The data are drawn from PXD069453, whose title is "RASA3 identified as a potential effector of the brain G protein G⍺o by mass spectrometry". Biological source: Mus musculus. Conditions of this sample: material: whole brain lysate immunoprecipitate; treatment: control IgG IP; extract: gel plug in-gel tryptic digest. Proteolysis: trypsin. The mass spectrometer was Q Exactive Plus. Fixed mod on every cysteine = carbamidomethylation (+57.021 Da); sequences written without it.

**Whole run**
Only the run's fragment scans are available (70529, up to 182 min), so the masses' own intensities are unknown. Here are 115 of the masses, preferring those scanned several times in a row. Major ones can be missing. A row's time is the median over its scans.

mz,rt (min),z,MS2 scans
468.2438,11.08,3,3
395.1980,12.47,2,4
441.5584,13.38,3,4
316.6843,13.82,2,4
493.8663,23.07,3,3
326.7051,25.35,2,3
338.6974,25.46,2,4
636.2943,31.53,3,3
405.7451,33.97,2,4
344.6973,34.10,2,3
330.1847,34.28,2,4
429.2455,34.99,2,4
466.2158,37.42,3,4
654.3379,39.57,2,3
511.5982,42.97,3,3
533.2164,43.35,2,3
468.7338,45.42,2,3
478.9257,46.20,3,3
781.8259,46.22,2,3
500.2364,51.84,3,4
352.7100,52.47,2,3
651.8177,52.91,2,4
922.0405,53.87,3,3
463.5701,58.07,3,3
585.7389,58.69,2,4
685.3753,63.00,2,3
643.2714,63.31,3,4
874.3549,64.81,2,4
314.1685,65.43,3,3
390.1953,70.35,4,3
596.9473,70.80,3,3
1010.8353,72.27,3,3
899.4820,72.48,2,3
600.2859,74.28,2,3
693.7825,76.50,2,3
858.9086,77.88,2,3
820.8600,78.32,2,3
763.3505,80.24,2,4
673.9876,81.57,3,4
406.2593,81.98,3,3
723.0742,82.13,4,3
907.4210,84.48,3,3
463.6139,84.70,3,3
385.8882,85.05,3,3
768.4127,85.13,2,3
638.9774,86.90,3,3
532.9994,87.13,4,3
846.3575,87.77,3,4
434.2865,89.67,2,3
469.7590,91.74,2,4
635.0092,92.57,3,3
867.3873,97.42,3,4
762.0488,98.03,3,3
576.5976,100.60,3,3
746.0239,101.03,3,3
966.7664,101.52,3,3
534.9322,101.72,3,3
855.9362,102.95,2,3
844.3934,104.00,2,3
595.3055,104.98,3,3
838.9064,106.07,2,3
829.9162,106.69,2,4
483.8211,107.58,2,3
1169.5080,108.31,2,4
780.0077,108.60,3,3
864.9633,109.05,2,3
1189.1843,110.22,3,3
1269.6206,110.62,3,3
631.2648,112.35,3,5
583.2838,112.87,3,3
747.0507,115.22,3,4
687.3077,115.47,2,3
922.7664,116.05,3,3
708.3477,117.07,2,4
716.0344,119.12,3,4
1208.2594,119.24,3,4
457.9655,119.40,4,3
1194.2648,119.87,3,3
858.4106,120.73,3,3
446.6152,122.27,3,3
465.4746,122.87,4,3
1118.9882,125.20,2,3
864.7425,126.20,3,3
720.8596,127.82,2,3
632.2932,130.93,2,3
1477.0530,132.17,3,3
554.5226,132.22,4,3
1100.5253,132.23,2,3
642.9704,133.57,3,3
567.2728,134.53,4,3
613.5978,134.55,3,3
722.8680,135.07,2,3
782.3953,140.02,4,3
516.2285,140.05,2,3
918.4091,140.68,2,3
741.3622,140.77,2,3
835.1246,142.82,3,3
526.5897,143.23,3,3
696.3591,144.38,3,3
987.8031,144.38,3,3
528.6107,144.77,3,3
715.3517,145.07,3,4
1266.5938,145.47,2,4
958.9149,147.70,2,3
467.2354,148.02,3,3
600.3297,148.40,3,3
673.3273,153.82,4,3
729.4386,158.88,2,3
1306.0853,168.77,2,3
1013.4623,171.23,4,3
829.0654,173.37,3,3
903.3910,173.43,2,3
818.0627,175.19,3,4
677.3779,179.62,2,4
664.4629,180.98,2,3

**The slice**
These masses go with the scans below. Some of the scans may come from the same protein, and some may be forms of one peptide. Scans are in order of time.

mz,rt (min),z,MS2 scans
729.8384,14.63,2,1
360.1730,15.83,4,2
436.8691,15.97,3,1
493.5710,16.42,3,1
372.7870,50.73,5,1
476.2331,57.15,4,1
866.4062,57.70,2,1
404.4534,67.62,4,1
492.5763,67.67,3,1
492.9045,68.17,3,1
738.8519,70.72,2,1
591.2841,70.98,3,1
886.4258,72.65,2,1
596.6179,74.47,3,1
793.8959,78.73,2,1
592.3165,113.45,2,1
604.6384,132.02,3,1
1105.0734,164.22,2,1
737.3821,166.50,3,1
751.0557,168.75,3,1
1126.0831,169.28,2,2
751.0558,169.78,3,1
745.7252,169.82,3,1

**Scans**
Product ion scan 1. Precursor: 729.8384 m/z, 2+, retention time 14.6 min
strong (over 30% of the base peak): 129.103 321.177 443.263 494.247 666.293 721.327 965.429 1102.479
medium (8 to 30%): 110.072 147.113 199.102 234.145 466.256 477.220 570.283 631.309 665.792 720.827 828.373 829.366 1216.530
Identified fragments: y1 (147.11), y2 (234.15), y3 (321.18), y7 (828.37), y8 (965.43), y9 (1102.48), y10 (1216.53), y11^2+ (665.79), b4 (494.25), b5 (631.31), y1-H2O (129.10), b4-NH3 (477.22), a4 (466.26), precursor-H2O^2+ (720.83), precursor-NH3^2+ (721.33), imm(H) (110.07)
Peptide matches:
  KNNHHEENISSK, carrying a sodium ion in place of a proton (+21.982 Da) at an undetermined site	probable, 90%

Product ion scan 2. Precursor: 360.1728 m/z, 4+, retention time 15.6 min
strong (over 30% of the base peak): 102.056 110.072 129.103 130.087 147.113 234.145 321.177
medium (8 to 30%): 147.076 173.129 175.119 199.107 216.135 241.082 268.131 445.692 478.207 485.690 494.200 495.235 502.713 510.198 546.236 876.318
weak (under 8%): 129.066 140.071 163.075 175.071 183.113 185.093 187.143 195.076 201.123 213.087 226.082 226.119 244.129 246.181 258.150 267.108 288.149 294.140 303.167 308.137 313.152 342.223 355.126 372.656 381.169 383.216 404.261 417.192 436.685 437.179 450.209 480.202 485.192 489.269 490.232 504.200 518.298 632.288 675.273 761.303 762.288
Compared with scan 1, the neutral mass is about 21.00 Da lighter. Shared peaks include scan 1's y1, y2 and y3.
Identified fragments: y1 (147.11), y2 (234.15), y3 (321.18), b2 (244.13), b4 (495.24), b5 (632.29), b6^2+ (381.17), b7^2+ (445.69), b8^2+ (502.71), y1-H2O (129.10), y1-NH3 (130.09), y3-H2O (303.17), b2-H2O (226.12), b4-NH3 (478.21), b5-NH3^2+ (308.14), b6-NH3^2+ (372.66), b7-H2O^2+ (436.69), b7-NH3^2+ (437.18), b8-NH3^2+ (494.20), a2 (216.14), int. SS-CO (147.08), int. IS-CO (173.13), int. SS (175.07), int. IS-H2O (183.11), int. IS (201.12), int. HE (267.11), int. N[Deamidated]NHH (504.20), int. HEEN (510.20), imm(E) (102.06), imm(H) (110.07)
Peptide matches:
  KN[Deamidated]NHHEENISSK	likely, 75%
  KNN[Deamidated]HHEENISSK	unlikely, 25%
Localization is not certain.

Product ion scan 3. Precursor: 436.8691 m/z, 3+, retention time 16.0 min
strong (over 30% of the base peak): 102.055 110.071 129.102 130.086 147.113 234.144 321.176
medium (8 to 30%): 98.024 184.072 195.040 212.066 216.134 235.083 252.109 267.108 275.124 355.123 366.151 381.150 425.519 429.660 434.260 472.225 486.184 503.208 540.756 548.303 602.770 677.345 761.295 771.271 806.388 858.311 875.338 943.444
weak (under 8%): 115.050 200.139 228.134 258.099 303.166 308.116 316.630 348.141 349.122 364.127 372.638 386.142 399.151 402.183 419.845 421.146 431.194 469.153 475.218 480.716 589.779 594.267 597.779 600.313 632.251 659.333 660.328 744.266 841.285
Relative to scan 1, the neutral mass is about 150.08 Da lighter. The peaks in common include that scan's y1, y2 and y3.
Identified fragments: y1 (147.11), y2 (234.14), y3 (321.18), y4 (434.26), y5 (548.30), y6 (677.35), y7 (806.39), y8 (943.44), y8^2+ (472.23), y9^2+ (540.76), y10^2+ (597.78), b3 (366.15), b4 (503.21), b4^2+ (252.11), b5 (632.25), b5^2+ (316.63), b6 (761.30), b6^2+ (381.15), b7 (875.34), y1-H2O (129.10), y1-NH3 (130.09), y2-H2O (216.13), y3-H2O (303.17), y6-H2O (659.33), b2-NH3 (212.07), b3-H2O (348.14), b3-NH3 (349.12), b4-NH3 (486.18), b5-NH3^2+ (308.12), b6-NH3 (744.27), b6-NH3^2+ (372.64), b7-NH3 (858.31), b7-NH3^2+ (429.66), a4 (475.22), precursor-NH3^3+ (431.19), int. NI-CO (200.14), int. NI (228.13), int. HE (267.11), int. HH (275.12), imm(E) (102.06), imm(H) (110.07)
Peptide matches:
  NNHHEENISSK	confident, 99%

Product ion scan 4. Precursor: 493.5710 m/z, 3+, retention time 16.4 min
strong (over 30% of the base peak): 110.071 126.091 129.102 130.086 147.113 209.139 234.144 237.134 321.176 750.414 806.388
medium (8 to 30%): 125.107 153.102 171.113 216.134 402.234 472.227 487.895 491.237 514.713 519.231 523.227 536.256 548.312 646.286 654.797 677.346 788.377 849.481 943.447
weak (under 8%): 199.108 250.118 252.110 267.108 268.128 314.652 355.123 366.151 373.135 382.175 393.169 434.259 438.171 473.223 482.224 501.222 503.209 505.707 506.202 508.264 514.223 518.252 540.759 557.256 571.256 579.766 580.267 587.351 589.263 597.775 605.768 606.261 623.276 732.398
Relative to scan 1, the neutral mass is about 20.03 Da heavier. Recurring here: scan 1's y1, y2 and y3.
Identified fragments: y1 (147.11), y2 (234.14), y3 (321.18), y4 (434.26), y6 (677.35), y7 (806.39), y8 (943.45), y8^2+ (472.23), y9^2+ (540.76), y10^2+ (597.78), y11^2+ (654.80), b1 (171.11), b4 (536.26), b8^2+ (523.23), b9^2+ (579.77), y1-H2O (129.10), y1-NH3 (130.09), y2-H2O (216.13), y7-H2O (788.38), y10-NH3^2+ (589.26), y11-NH3^2+ (646.29), b2-NH3 (268.13), b3-NH3 (382.18), b4-H2O (518.25), b4-NH3 (519.23), b6-NH3^2+ (393.17), b8-H2O^2+ (514.22), b8-NH3^2+ (514.71), b9-NH3^2+ (571.26), a4 (508.26), precursor-NH3^3+ (487.90), int. NH (252.11), int. HE (267.11), int. EEN-H2O (355.12), int. NNH (366.15), int. EEN (373.14), int. NNHH (503.21), imm(H) (110.07), b9^2+ M+1 (580.27)
Peptide matches:
  [Acetyl]-KNNHHEENISSK	probable, 90%

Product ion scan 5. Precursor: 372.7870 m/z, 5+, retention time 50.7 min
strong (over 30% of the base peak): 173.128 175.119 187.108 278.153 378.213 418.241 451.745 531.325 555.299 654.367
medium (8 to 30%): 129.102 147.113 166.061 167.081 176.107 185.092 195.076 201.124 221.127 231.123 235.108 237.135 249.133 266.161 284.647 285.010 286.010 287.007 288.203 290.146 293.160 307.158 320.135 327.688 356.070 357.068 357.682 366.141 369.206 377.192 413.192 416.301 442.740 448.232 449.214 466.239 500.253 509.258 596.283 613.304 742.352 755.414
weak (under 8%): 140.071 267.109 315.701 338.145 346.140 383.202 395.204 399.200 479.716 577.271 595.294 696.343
Identified fragments: y1 (175.12), y2 (290.15), y3 (418.24), y4 (555.30), y4^2+ (278.15), y5 (654.37), y5^2+ (327.69), y6 (755.41), y6^2+ (378.21), y7^2+ (451.75), y8^2+ (509.26), b2 (266.16), b3 (395.20), b4 (466.24), b5 (613.30), b5^2+ (307.16), b6 (742.35), b8^2+ (479.72), y6-H2O^2+ (369.21), y7-H2O^2+ (442.74), y8-H2O^2+ (500.25), b2-NH3 (249.13), b3-H2O (377.19), b4-H2O (448.23), b4-NH3 (449.21), b5-H2O (595.29), b5-NH3 (596.28), int. TV-CO (173.13), int. TV (201.12), int. VH (237.14), int. HE (267.11), int. HEA-H2O (320.14), int. HEA (338.15)
Peptide matches:
  KHEAFETDFTVHKDR	confident, 99%

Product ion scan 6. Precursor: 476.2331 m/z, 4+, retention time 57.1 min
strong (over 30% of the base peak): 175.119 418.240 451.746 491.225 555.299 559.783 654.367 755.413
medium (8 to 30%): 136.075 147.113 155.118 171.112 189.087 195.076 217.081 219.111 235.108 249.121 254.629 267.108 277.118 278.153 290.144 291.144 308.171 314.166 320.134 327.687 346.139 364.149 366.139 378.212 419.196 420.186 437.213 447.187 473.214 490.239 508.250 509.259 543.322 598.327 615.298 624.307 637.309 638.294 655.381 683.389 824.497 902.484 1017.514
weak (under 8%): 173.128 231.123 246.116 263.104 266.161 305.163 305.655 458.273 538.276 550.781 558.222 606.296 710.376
Against scan 5, this peptide measures about 42.00 Da heavier. Shared peaks include that scan's y4, y4^2+, y5, y5^2+, y6, y6^2+, y7^2+ and y8^2+. Moved by the same mass: scan 5's b2 to 308.17, b3 to 437.21, b4 to 508.25.
Identified fragments: y1 (175.12), y2 (290.14), y3 (418.24), y4 (555.30), y4^2+ (278.15), y5 (654.37), y5^2+ (327.69), y6 (755.41), y6^2+ (378.21), y7 (902.48), y7^2+ (451.75), y8 (1017.51), y8^2+ (509.26), y9^2+ (559.78), y10^2+ (624.31), b1 (171.11), b2 (308.17), b3 (437.21), b3^2+ (219.11), b4 (508.25), b4^2+ (254.63), y4-NH3 (538.28), y9-H2O^2+ (550.78), y10-H2O^2+ (615.30), b2-NH3 (291.14), b3-NH3 (420.19), b4-H2O (490.24), b4-NH3 (491.23), b4-NH3^2+ (246.12), b5-H2O (637.31), b5-NH3 (638.29), int. TD-CO (189.09), int. TD (217.08), int. DF-CO (235.11), int. FT (249.12), int. DF (263.10), int. HK (266.16), int. HE (267.11), int. FE (277.12), int. TDF-H2O (346.14), int. TDF (364.15)
Peptide matches:
  [Acetyl]-KHEAFETDFTVHKDR	probable, 90%

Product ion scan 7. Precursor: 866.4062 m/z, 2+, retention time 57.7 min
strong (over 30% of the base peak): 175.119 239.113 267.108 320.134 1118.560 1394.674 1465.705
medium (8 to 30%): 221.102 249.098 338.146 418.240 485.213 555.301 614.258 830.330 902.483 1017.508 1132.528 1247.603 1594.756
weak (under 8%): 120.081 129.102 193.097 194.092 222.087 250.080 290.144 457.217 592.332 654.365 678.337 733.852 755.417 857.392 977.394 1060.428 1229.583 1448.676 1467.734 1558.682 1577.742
Against scan 5, the neutral mass is about 128.10 Da lighter. Recurring here: that scan's y1, y2, y3, y4, y5 and y6. Shifted by that mass: that scan's b3 to 267.11 (b2 here), b4 to 338.15 (b3 here), b5 to 485.21 (b4 here), b6 to 614.26 (b5 here).
Identified fragments: y1 (175.12), y2 (290.14), y3 (418.24), y4 (555.30), y5 (654.37), y6 (755.42), y7 (902.48), y8 (1017.51), y9 (1118.56), y10 (1247.60), y11 (1394.67), y12 (1465.71), y13 (1594.76), b2 (267.11), b3 (338.15), b4 (485.21), b5 (614.26), b7 (830.33), b8 (977.39), y10-H2O (1229.58), y12-NH3 (1448.68), y13-NH3 (1577.74), b2-H2O (249.10), b3-H2O (320.13), b9-H2O (1060.43), a2 (239.11), a4 (457.22), precursor-H2O^2+ (857.39), imm(F) (120.08)
Peptide matches:
  HEAFETDFTVHKDR	confident, 99%

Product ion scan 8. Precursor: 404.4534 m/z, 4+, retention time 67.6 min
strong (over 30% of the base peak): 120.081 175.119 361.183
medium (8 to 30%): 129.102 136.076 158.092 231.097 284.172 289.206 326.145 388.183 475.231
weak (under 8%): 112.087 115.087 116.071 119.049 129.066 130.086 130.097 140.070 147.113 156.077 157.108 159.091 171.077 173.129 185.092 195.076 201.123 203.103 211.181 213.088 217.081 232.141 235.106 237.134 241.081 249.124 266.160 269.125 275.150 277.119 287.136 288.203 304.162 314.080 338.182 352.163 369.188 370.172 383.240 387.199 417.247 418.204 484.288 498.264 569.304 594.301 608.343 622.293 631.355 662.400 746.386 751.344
Identified fragments: y1 (147.11), y2 (284.17), y3 (383.24), y4 (484.29), y5 (631.36), y6 (746.39), y1-H2O (129.10), y1-NH3 (130.09), y2-H2O (266.16), b2-NH3 (275.15), b4-NH3 (475.23), b5-NH3 (622.29), b6-NH3 (751.34), int. TVH (338.18), imm(F) (120.08)
Peptide matches:
  [Delta:H(2)C(2)]-KHEAFETDFTVHK	likely, 80%
  something unlisted	unlikely, 20%

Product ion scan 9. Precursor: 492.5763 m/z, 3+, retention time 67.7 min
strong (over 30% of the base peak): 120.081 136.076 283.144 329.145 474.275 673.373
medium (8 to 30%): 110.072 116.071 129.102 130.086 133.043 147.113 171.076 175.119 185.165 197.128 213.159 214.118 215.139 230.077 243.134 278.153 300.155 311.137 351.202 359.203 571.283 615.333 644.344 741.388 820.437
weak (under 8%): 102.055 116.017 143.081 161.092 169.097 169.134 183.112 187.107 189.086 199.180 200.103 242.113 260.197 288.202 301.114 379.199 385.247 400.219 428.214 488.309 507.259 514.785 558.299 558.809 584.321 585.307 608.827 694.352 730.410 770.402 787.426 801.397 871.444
Identified fragments: y1 (147.11), y2 (260.20), y4 (488.31), y7 (787.43), b2 (214.12), b3 (329.15), b4 (428.21), y1-H2O (129.10), y1-NH3 (130.09), y7-NH3 (770.40), y8-NH3 (871.44), b3-H2O (311.14), a4 (400.22), imm(C(cam)) (133.04)
Peptide matches:
  VNDVCTNGQDLIK	probable, 90%

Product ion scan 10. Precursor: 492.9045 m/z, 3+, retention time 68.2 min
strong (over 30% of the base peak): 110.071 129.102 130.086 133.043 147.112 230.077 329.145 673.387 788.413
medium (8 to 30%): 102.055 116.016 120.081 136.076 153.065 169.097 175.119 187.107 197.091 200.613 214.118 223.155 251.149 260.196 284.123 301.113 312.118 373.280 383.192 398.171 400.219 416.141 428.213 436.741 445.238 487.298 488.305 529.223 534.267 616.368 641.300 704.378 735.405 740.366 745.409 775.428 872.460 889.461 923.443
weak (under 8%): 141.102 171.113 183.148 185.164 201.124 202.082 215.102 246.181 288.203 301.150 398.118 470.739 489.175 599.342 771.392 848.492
Compared with scan 9, the neutral mass is about 0.98 Da heavier. The peaks in common include that scan's b2, b3, b4, y1, y2 and y4. Moved by the same mass: that scan's y7 to 788.41.
Identified fragments: y1 (147.11), y2 (260.20), y3 (373.28), y4 (488.31), y5 (616.37), y6 (673.39), y7 (788.41), y8 (889.46), y8^2+ (445.24), b2 (214.12), b3 (329.15), b4 (428.21), y1-H2O (129.10), y1-NH3 (130.09), y5-NH3 (599.34), y7-NH3 (771.39), b2-NH3 (197.09), b3-NH3 (312.12), a3 (301.15), a4 (400.22), int. DV-CO (187.11), int. ND-CO (202.08), int. DV (215.10), int. ND (230.08), int. N[Deamidated]GQ (301.11), int. N[Deamidated]GQD (416.14), int. NDVC (489.18), imm(C(cam)) (133.04)
Peptide matches:
  VNDVCTN[Deamidated]GQDLIK	confident, 99%

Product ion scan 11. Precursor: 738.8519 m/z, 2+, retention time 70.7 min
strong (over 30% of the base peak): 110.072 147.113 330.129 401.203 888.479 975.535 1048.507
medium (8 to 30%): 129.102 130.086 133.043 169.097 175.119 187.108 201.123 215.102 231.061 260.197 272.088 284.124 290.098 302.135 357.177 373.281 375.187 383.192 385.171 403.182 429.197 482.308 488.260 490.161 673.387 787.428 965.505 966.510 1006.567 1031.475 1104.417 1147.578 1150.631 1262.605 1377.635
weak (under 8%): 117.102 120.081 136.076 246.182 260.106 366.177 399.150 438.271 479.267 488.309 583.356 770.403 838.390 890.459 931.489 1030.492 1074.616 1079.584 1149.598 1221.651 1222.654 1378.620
Same neutral mass as scan 10, at another charge, but 3 min later. A modification may sit on another residue here, which would move the fragments between the two sites. The peaks in common include scan 10's y1, y2, y3, y4 and y6.
Identified fragments: y1 (147.11), y2 (260.20), y3 (373.28), y4 (488.31), y6 (673.39), y7 (787.43), y8 (888.48), y9 (1048.51), y10 (1147.58), y11 (1262.61), y12 (1377.64), b2 (215.10), b3 (330.13), b4 (429.20), b10 (1104.42), y1-H2O (129.10), y1-NH3 (130.09), y7-NH3 (770.40), y9-H2O (1030.49), y9-NH3 (1031.48), a2 (187.11), a3 (302.14), a4 (401.20), int. N[Deamidated]D (231.06), int. VC (260.11), int. QDL (357.18), int. N[Deamidated]DVC (490.16), imm(C(cam)) (133.04)
Peptide matches:
  VN[Deamidated]DVCTNGQDLIK	confident, 99%

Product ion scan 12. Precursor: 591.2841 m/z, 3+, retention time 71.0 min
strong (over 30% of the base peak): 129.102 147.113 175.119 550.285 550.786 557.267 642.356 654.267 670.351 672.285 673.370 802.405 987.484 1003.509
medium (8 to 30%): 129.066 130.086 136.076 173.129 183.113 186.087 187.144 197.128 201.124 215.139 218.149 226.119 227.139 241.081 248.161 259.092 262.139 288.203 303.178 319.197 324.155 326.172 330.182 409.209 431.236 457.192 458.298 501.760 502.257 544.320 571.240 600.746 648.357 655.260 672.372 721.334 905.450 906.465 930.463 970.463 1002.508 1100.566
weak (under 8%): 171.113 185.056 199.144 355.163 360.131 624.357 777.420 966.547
Identified fragments: y1 (175.12), y2 (303.18), y3 (431.24), y4 (544.32), y5 (673.37), y6 (802.41), y7 (930.46), y8 (987.48), y9 (1100.57), y9^2+ (550.79), b2 (227.14), b4 (457.19), b5 (571.24), b6 (672.29), b3-H2O (324.16), b6-H2O (654.27), b6-NH3 (655.26), a2 (199.14)
Peptide matches:
  [Delta:H(2)C(2)]-LSDDNTIGQEEIQQR	likely, 80%
  something unlisted	unlikely, 20%

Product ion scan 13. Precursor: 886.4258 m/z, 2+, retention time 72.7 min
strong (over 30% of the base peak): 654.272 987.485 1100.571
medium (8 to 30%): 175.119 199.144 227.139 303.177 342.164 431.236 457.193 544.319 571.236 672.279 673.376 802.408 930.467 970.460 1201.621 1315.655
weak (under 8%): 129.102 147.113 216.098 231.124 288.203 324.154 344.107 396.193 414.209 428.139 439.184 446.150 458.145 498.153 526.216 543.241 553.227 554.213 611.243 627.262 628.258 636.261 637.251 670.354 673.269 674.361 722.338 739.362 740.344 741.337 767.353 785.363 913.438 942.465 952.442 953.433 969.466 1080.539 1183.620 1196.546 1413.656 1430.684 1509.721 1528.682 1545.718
Identified fragments: y1 (175.12), y2 (303.18), y3 (431.24), y4 (544.32), y5 (673.38), y6 (802.41), y7 (930.47), y8 (987.49), y9 (1100.57), y10 (1201.62), y11 (1315.66), y12 (1430.68), y13 (1545.72), b2 (227.14), b3 (342.16), b4 (457.19), b5 (571.24), b6 (672.28), b7 (785.36), b9 (970.46), y3-NH3 (414.21), y7-NH3 (913.44), y8-H2O (969.47), y10-H2O (1183.62), y12-NH3 (1413.66), y13-NH3 (1528.68), b3-H2O (324.15), b4-H2O (439.18), b5-H2O (553.23), b5-NH3 (554.21), b6-H2O (654.27), b7-H2O (767.35), b9-H2O (952.44), b9-NH3 (953.43), a2 (199.14), a5 (543.24), int. NT (216.10), int. DDNT (446.15)
Peptide matches:
  [Delta:H(2)C(2)]-LSDDNTIGQEEIQQR	likely, 65%
  something unlisted	unlikely, 35%

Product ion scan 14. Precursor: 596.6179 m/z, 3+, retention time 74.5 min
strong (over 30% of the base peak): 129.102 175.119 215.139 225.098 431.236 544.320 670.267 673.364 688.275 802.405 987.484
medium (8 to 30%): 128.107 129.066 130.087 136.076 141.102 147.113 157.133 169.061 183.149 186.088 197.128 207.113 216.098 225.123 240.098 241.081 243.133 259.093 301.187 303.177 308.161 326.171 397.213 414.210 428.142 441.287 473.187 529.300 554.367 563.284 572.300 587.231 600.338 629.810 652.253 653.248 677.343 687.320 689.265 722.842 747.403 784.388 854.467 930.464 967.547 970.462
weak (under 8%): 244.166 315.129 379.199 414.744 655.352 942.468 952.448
Identified fragments: y1 (175.12), y2 (303.18), y3 (431.24), y4 (544.32), y5 (673.36), y6 (802.41), y7 (930.46), y8 (987.48), b2 (243.13), b4 (473.19), b5 (587.23), b6 (688.28), y3-NH3 (414.21), y5-H2O (655.35), y6-H2O (784.39), y8-NH3 (970.46), b2-H2O (225.12), b6-H2O (670.27), a1 (128.11), a2 (215.14), int. GQ (186.09), int. NT (216.10), int. EE-H2O (241.08), int. EE (259.09), int. GQE (315.13)
Peptide matches:
  [Acetyl]-LSDDNTIGQEEIQQR	probable, 90%

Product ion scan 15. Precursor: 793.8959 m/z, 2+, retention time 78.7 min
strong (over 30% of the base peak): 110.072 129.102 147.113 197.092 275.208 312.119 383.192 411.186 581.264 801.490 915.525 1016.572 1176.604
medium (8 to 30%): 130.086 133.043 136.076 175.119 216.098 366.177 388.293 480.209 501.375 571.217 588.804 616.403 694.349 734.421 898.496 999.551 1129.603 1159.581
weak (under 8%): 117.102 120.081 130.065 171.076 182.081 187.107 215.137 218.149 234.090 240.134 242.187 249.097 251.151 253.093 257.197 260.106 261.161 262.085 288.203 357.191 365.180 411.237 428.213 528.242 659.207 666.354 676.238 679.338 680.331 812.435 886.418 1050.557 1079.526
Identified fragments: y1 (147.11), y2 (275.21), y3 (388.29), y4 (501.38), y5 (616.40), y8 (915.53), y9 (1016.57), y10 (1176.60), y10^2+ (588.80), b2 (197.09), b3 (312.12), b4 (411.19), b5 (571.22), y1-H2O (129.10), y1-NH3 (130.09), y2-H2O (257.20), y8-NH3 (898.50), y9-NH3 (999.55), y10-NH3 (1159.58), a4 (383.19), int. TN (216.10), int. CT-CO (234.09), int. IK (242.19), int. VC (260.11), int. CT (262.09), imm(C(cam)) (133.04)
Peptide matches:
  VN[Ammonia-loss]DVCTNGQDLIKK	likely, 75%
  something unlisted	unlikely, 25%

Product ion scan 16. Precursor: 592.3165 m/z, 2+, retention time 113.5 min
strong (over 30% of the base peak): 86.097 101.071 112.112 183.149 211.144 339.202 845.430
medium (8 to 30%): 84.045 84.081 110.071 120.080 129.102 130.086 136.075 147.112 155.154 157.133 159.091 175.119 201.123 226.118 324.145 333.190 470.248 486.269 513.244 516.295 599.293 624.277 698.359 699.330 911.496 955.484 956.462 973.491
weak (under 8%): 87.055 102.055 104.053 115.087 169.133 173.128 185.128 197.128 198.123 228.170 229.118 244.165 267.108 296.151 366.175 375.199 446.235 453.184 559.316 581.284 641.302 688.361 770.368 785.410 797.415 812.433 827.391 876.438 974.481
Identified fragments: y1 (147.11), y2 (333.19), y3 (470.25), y4 (599.29), y5 (698.36), y6 (845.43), y7 (973.49), b2 (211.14), b3 (339.20), b4 (486.27), y1-H2O (129.10), y1-NH3 (130.09), y4-H2O (581.28), y7-H2O (955.48), y7-NH3 (956.46), a1 (112.11), a2 (183.15), int. VE-CO (201.12), int. VE (229.12), int. EH (267.11), int. HW-CO (296.15), int. HW (324.15), int. VEH (366.18), int. QFV (375.20), int. EHW (453.18), int. FVEH (513.24), imm(E-H2O) (84.05), imm(K-NH3) (84.08), imm(L/I) (86.10), imm(Q) (101.07), imm(E) (102.06), imm(H) (110.07), imm(F) (120.08), imm(W) (159.09)
Peptide matches:
  [Delta:H(2)C(2)]-LAQFVEHWK	probable, 90%

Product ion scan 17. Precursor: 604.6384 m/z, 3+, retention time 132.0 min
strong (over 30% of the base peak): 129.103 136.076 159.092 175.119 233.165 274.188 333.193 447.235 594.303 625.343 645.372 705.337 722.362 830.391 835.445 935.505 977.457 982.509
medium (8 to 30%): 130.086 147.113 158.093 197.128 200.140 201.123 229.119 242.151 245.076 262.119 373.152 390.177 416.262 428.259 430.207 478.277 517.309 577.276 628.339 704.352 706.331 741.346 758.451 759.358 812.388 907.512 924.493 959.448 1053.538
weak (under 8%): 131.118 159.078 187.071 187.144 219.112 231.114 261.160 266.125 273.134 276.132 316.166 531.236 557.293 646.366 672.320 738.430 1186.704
Identified fragments: y1 (147.11), y2 (333.19), y3 (447.24), y4 (594.30), y5 (722.36), y6 (835.45), y7 (982.51), b2 (200.14), b5 (557.29), b6 (672.32), b7 (759.36), b8 (830.39), b9 (977.46), y1-H2O (129.10), y1-NH3 (130.09), y2-NH3 (316.17), y3-NH3 (430.21), y4-NH3 (577.28), y5-NH3 (705.34), b7-H2O (741.35), b9-H2O (959.45), int. SA (159.08), int. LD-CO (201.12), int. AF (219.11), int. LD (229.12), int. FL-CO (233.17), int. LQ (242.15), int. DE (245.08), int. FL (261.16), int. FN (262.12), int. QF (276.13), int. QFN (390.18), imm(W) (159.09)
Peptide matches:
  AKLDEN[Deamidated]SAFLQFNWK	confident, 98%

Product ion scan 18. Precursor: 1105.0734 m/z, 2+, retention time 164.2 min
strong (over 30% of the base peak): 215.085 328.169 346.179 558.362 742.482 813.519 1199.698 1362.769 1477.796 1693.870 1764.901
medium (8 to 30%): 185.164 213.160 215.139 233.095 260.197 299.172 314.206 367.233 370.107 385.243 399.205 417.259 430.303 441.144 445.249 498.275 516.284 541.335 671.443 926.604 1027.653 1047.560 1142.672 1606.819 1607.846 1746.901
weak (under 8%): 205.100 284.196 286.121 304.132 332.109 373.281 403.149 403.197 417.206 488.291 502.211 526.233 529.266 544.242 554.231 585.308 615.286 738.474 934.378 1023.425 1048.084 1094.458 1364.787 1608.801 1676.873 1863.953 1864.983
Identified fragments: y2 (260.20), y3 (373.28), y4 (430.30), y5 (558.36), y6 (671.44), y7 (742.48), y8 (813.52), y9 (926.60), y10 (1027.65), y11 (1142.67), y12 (1199.70), y13 (1362.77), y14 (1477.80), y15 (1606.82), y16 (1693.87), y17 (1764.90), b2 (233.10), b3 (346.18), b4 (445.25), b5 (516.28), y5-NH3 (541.34), y17-H2O (1746.90), b2-H2O (215.09), b3-H2O (328.17), b5-H2O (498.28), b6-H2O (585.31), a2 (205.10), a5 (488.29), int. LV-CO (185.16), int. LV (213.16), int. TL (215.14), int. LVA (284.20), int. IQG (299.17), int. TLV (314.21), int. SED (332.11), int. TLVA (385.24), int. ASED (403.15)
Peptide matches:
  MTLVASEDYGDTLAAIQGLLK	confident, 99%

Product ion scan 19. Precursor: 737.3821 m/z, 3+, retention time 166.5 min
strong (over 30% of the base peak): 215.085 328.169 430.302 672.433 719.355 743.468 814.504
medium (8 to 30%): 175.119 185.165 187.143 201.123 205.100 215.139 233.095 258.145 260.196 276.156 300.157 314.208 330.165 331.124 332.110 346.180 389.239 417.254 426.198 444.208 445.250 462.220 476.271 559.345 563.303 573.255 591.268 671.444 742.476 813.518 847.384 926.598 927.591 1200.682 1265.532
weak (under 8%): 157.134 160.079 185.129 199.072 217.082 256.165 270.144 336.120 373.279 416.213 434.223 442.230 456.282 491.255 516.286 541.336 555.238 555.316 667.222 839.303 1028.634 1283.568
Compared with scan 18, the neutral mass is about 0.99 Da heavier. Shared peaks include that scan's b2, b3, b4, b5, y2, y3 and y4. Moved by the same mass: scan 18's y5 to 559.35, y6 to 672.43, y7 to 743.47, y8 to 814.50, y9 to 927.59.
Identified fragments: y2 (260.20), y3 (373.28), y3^2+ (187.14), y4 (430.30), y5 (559.35), y6 (672.43), y7 (743.47), y8 (814.50), y9 (927.59), y10 (1028.63), y12 (1200.68), b2 (233.10), b3 (346.18), b4 (445.25), b5 (516.29), b8 (847.38), b2-H2O (215.09), b3-H2O (328.17), b12-H2O (1265.53), a2 (205.10), a4 (417.25), int. LA-CO (157.13), int. LA (185.13), int. SE-H2O (199.07), int. TL (215.14), int. SE (217.08), int. LAA (256.17), int. VAS (258.15), int. IQ[Deamidated]G (300.16), int. TLV (314.21), int. DTL (330.17), int. SED (332.11), int. DYG (336.12)
Peptide matches:
  MTLVASEDYGDTLAAIQ[Deamidated]GLLK	confident, 99%

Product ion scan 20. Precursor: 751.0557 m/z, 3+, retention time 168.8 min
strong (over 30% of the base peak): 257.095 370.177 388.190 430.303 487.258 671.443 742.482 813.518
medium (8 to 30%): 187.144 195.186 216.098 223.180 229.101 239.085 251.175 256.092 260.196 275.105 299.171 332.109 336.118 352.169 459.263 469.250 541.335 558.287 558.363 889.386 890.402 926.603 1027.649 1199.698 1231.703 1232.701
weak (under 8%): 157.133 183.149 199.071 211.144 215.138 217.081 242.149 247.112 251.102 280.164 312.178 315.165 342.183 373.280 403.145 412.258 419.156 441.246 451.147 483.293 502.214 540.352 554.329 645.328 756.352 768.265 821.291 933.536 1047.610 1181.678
Against scan 18, this peptide measures about 42.01 Da heavier. Shared peaks include that scan's y4, y5, y6, y7, y8, y9, y10 and y12. Shifted by that mass: scan 18's b2 to 275.11, b3 to 388.19, b4 to 487.26.
Identified fragments: y2 (260.20), y3 (373.28), y3^2+ (187.14), y4 (430.30), y5 (558.36), y6 (671.44), y7 (742.48), y8 (813.52), y9 (926.60), y10 (1027.65), y12 (1199.70), b2 (275.11), b3 (388.19), b4 (487.26), b6 (645.33), y5-NH3 (541.34), y12-H2O (1181.68), b2-H2O (257.10), b3-H2O (370.18), b4-H2O (469.25), b7-H2O (756.35), a2 (247.11), a4 (459.26), int. SE-H2O (199.07), int. TL (215.14), int. SE (217.08), int. IQ (242.15), int. IQG (299.17), int. SED (332.11), int. DYG (336.12), int. ASED (403.15), int. IQGL (412.26), int. DYGD (451.15)
Peptide matches:
  [Acetyl]-MTLVASEDYGDTLAAIQGLLK	probable, 90%

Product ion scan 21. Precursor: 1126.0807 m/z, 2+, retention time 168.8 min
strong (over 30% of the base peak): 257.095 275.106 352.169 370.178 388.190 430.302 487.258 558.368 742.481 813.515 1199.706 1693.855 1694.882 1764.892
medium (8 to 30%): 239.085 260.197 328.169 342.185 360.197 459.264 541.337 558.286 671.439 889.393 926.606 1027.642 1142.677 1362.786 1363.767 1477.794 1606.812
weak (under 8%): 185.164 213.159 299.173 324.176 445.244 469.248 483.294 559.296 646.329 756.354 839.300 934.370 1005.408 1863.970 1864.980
Compared with scan 18, this peptide measures about 42.01 Da heavier. Shared peaks include that scan's y10, y11, y12, y13, y14, y15, y16 and y17. Moved by the same mass: scan 18's b2 to 275.11, b3 to 388.19, b4 to 487.26, b5 to 558.29.
Identified fragments: y2 (260.20), y4 (430.30), y5 (558.37), y6 (671.44), y7 (742.48), y8 (813.52), y9 (926.61), y10 (1027.64), y11 (1142.68), y12 (1199.71), y13 (1362.79), y14 (1477.79), y15 (1606.81), y16 (1693.86), y17 (1764.89), y18 (1863.97), b2 (275.11), b3 (388.19), b4 (487.26), b5 (558.29), b8 (889.39), y5-NH3 (541.34), b2-H2O (257.10), b3-H2O (370.18), b4-H2O (469.25), b7-H2O (756.35), a3 (360.20), a4 (459.26), int. LV-CO (185.16), int. LV (213.16), int. IQG (299.17), y18 M+1 (1864.98)
Peptide matches:
  [Delta:H(2)C(2)]-M[Oxidation]TLVASEDYGDTLAAIQGLLK	probable, 85%
  something unlisted	unlikely, 15%

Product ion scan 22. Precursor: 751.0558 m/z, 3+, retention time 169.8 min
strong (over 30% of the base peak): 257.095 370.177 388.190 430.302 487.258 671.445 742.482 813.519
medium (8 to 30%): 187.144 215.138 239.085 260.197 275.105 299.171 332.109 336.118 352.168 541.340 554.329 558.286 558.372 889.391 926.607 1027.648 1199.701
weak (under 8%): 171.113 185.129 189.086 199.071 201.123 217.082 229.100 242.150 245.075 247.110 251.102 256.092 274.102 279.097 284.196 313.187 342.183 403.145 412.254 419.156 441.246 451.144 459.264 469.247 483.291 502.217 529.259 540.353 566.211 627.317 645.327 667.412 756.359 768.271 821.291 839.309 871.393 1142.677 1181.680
The same neutral mass as scan 21, in a different charge state. Shared peaks include that scan's y4, y6, y7, y8, y9, y10, y11 and y12.
Identified fragments: y2 (260.20), y3^2+ (187.14), y4 (430.30), y6 (671.45), y7 (742.48), y8 (813.52), y9 (926.61), y10 (1027.65), y11 (1142.68), y12 (1199.70), b2 (275.11), b3 (388.19), b4 (487.26), b6 (645.33), b8 (889.39), y5-NH3 (541.34), y12-H2O (1181.68), b2-H2O (257.10), b3-H2O (370.18), b4-H2O (469.25), b6-H2O (627.32), b7-H2O (756.36), b8-H2O (871.39), a2 (247.11), a4 (459.26), int. VA (171.11), int. LA (185.13), int. SE-CO (189.09), int. SE-H2O (199.07), int. TL (215.14), int. SE (217.08), int. IQ (242.15), int. ED (245.08), int. DY-CO (251.10), int. GDT-H2O (256.09), int. GDT (274.10), int. DY (279.10), int. LVA (284.20), int. IQG (299.17), int. AIQ (313.19), int. SED (332.11), int. DYG (336.12), int. ASED (403.15), int. IQGL (412.25), int. DYGD (451.14)
Peptide matches:
  [Delta:H(2)C(2)]-M[Oxidation]TLVASEDYGDTLAAIQGLLK	probable, 90%

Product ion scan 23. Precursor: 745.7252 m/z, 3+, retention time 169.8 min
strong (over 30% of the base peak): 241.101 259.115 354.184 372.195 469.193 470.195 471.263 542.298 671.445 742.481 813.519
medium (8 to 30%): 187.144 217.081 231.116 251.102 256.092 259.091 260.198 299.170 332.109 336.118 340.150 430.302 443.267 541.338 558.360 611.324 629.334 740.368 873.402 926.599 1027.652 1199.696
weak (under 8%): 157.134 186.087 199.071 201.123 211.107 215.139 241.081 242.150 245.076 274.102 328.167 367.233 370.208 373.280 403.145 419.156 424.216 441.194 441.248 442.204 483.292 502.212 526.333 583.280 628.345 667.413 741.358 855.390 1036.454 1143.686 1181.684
Relative to scan 22, this peptide measures about 15.99 Da lighter. Recurring here: that scan's y3^2+, y4, y6, y7, y8, y9, y10 and y12. Moved by the same mass: that scan's b2 to 259.12, b3 to 372.20, b4 to 471.26, b6 to 629.33, b8 to 873.40.
Identified fragments: y2 (260.20), y3 (373.28), y3^2+ (187.14), y4 (430.30), y5 (558.36), y6 (671.45), y7 (742.48), y8 (813.52), y9 (926.60), y10 (1027.65), y12 (1199.70), b2 (259.12), b3 (372.20), b4 (471.26), b5 (542.30), b6 (629.33), b8 (873.40), b9 (1036.45), y5-NH3 (541.34), y12-H2O (1181.68), b2-H2O (241.10), b3-H2O (354.18), b6-H2O (611.32), b7-H2O (740.37), b8-H2O (855.39), a2 (231.12), a4 (443.27), int. QG (186.09), int. SE-H2O (199.07), int. TL (215.14), int. SE (217.08), int. IQ (242.15), int. ED (245.08), int. GDT-H2O (256.09), int. GDT (274.10), int. IQG (299.17), int. SED (332.11), int. DYG (336.12), int. AIQG (370.21), int. ASED (403.15)
Peptide matches:
  [Delta:H(2)C(2)]-MTLVASEDYGDTLAAIQGLLK	probable, 90%

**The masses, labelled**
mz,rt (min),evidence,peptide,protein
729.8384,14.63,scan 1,"KNNHHEENISSK plus a sodium ion in place of a proton (+21.982 Da), site not determined",Sptan1
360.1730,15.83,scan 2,KN[Deamidated]NHHEENISSK (site uncertain),Sptan1
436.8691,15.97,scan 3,NNHHEENISSK,Sptan1
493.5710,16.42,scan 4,[Acetyl]-KNNHHEENISSK,Sptan1
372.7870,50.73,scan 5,KHEAFETDFTVHKDR,Sptan1
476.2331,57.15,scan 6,[Acetyl]-KHEAFETDFTVHKDR,Sptan1
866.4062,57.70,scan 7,HEAFETDFTVHKDR,Sptan1
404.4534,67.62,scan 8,[Delta:H(2)C(2)]-KHEAFETDFTVHK (uncertain),"Sptan1, if the peptide is right"
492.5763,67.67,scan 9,VNDVCTNGQDLIK,Sptan1
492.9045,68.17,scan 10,VNDVCTN[Deamidated]GQDLIK,Sptan1
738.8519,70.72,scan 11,VN[Deamidated]DVCTNGQDLIK,Sptan1
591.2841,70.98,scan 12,[Delta:H(2)C(2)]-LSDDNTIGQEEIQQR (uncertain),"Sptan1, if the peptide is right"
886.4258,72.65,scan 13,[Delta:H(2)C(2)]-LSDDNTIGQEEIQQR (uncertain),"Sptan1, if the peptide is right"
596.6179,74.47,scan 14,[Acetyl]-LSDDNTIGQEEIQQR,Sptan1
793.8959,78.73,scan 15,VN[Ammonia-loss]DVCTNGQDLIKK (uncertain),"Sptan1, if the peptide is right"
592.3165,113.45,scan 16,[Delta:H(2)C(2)]-LAQFVEHWK,Sptan1
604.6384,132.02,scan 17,AKLDEN[Deamidated]SAFLQFNWK,Sptan1
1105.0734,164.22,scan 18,MTLVASEDYGDTLAAIQGLLK,Sptan1
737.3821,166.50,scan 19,MTLVASEDYGDTLAAIQ[Deamidated]GLLK,Sptan1
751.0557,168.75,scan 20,[Acetyl]-MTLVASEDYGDTLAAIQGLLK,Sptan1
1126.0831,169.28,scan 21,[Delta:H(2)C(2)]-M[Oxidation]TLVASEDYGDTLAAIQGLLK,Sptan1
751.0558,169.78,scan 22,[Delta:H(2)C(2)]-M[Oxidation]TLVASEDYGDTLAAIQGLLK,Sptan1
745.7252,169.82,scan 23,[Delta:H(2)C(2)]-MTLVASEDYGDTLAAIQGLLK,Sptan1

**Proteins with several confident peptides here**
- Scans 1, 2, 3, 4, 5, 6, 7, 9, 10, 11, 14, 16, 17, 18, 19, 20, 21, 22 and 23: 9 peptides of Spectrin alpha chain, non-erythrocytic 1 (Sptan1, P16546). These scans cover residues 1830-1853, 1890-1950 and 1970-1984 of its 2472 residues. Scans 8, 12, 13 and 15 may belong here too.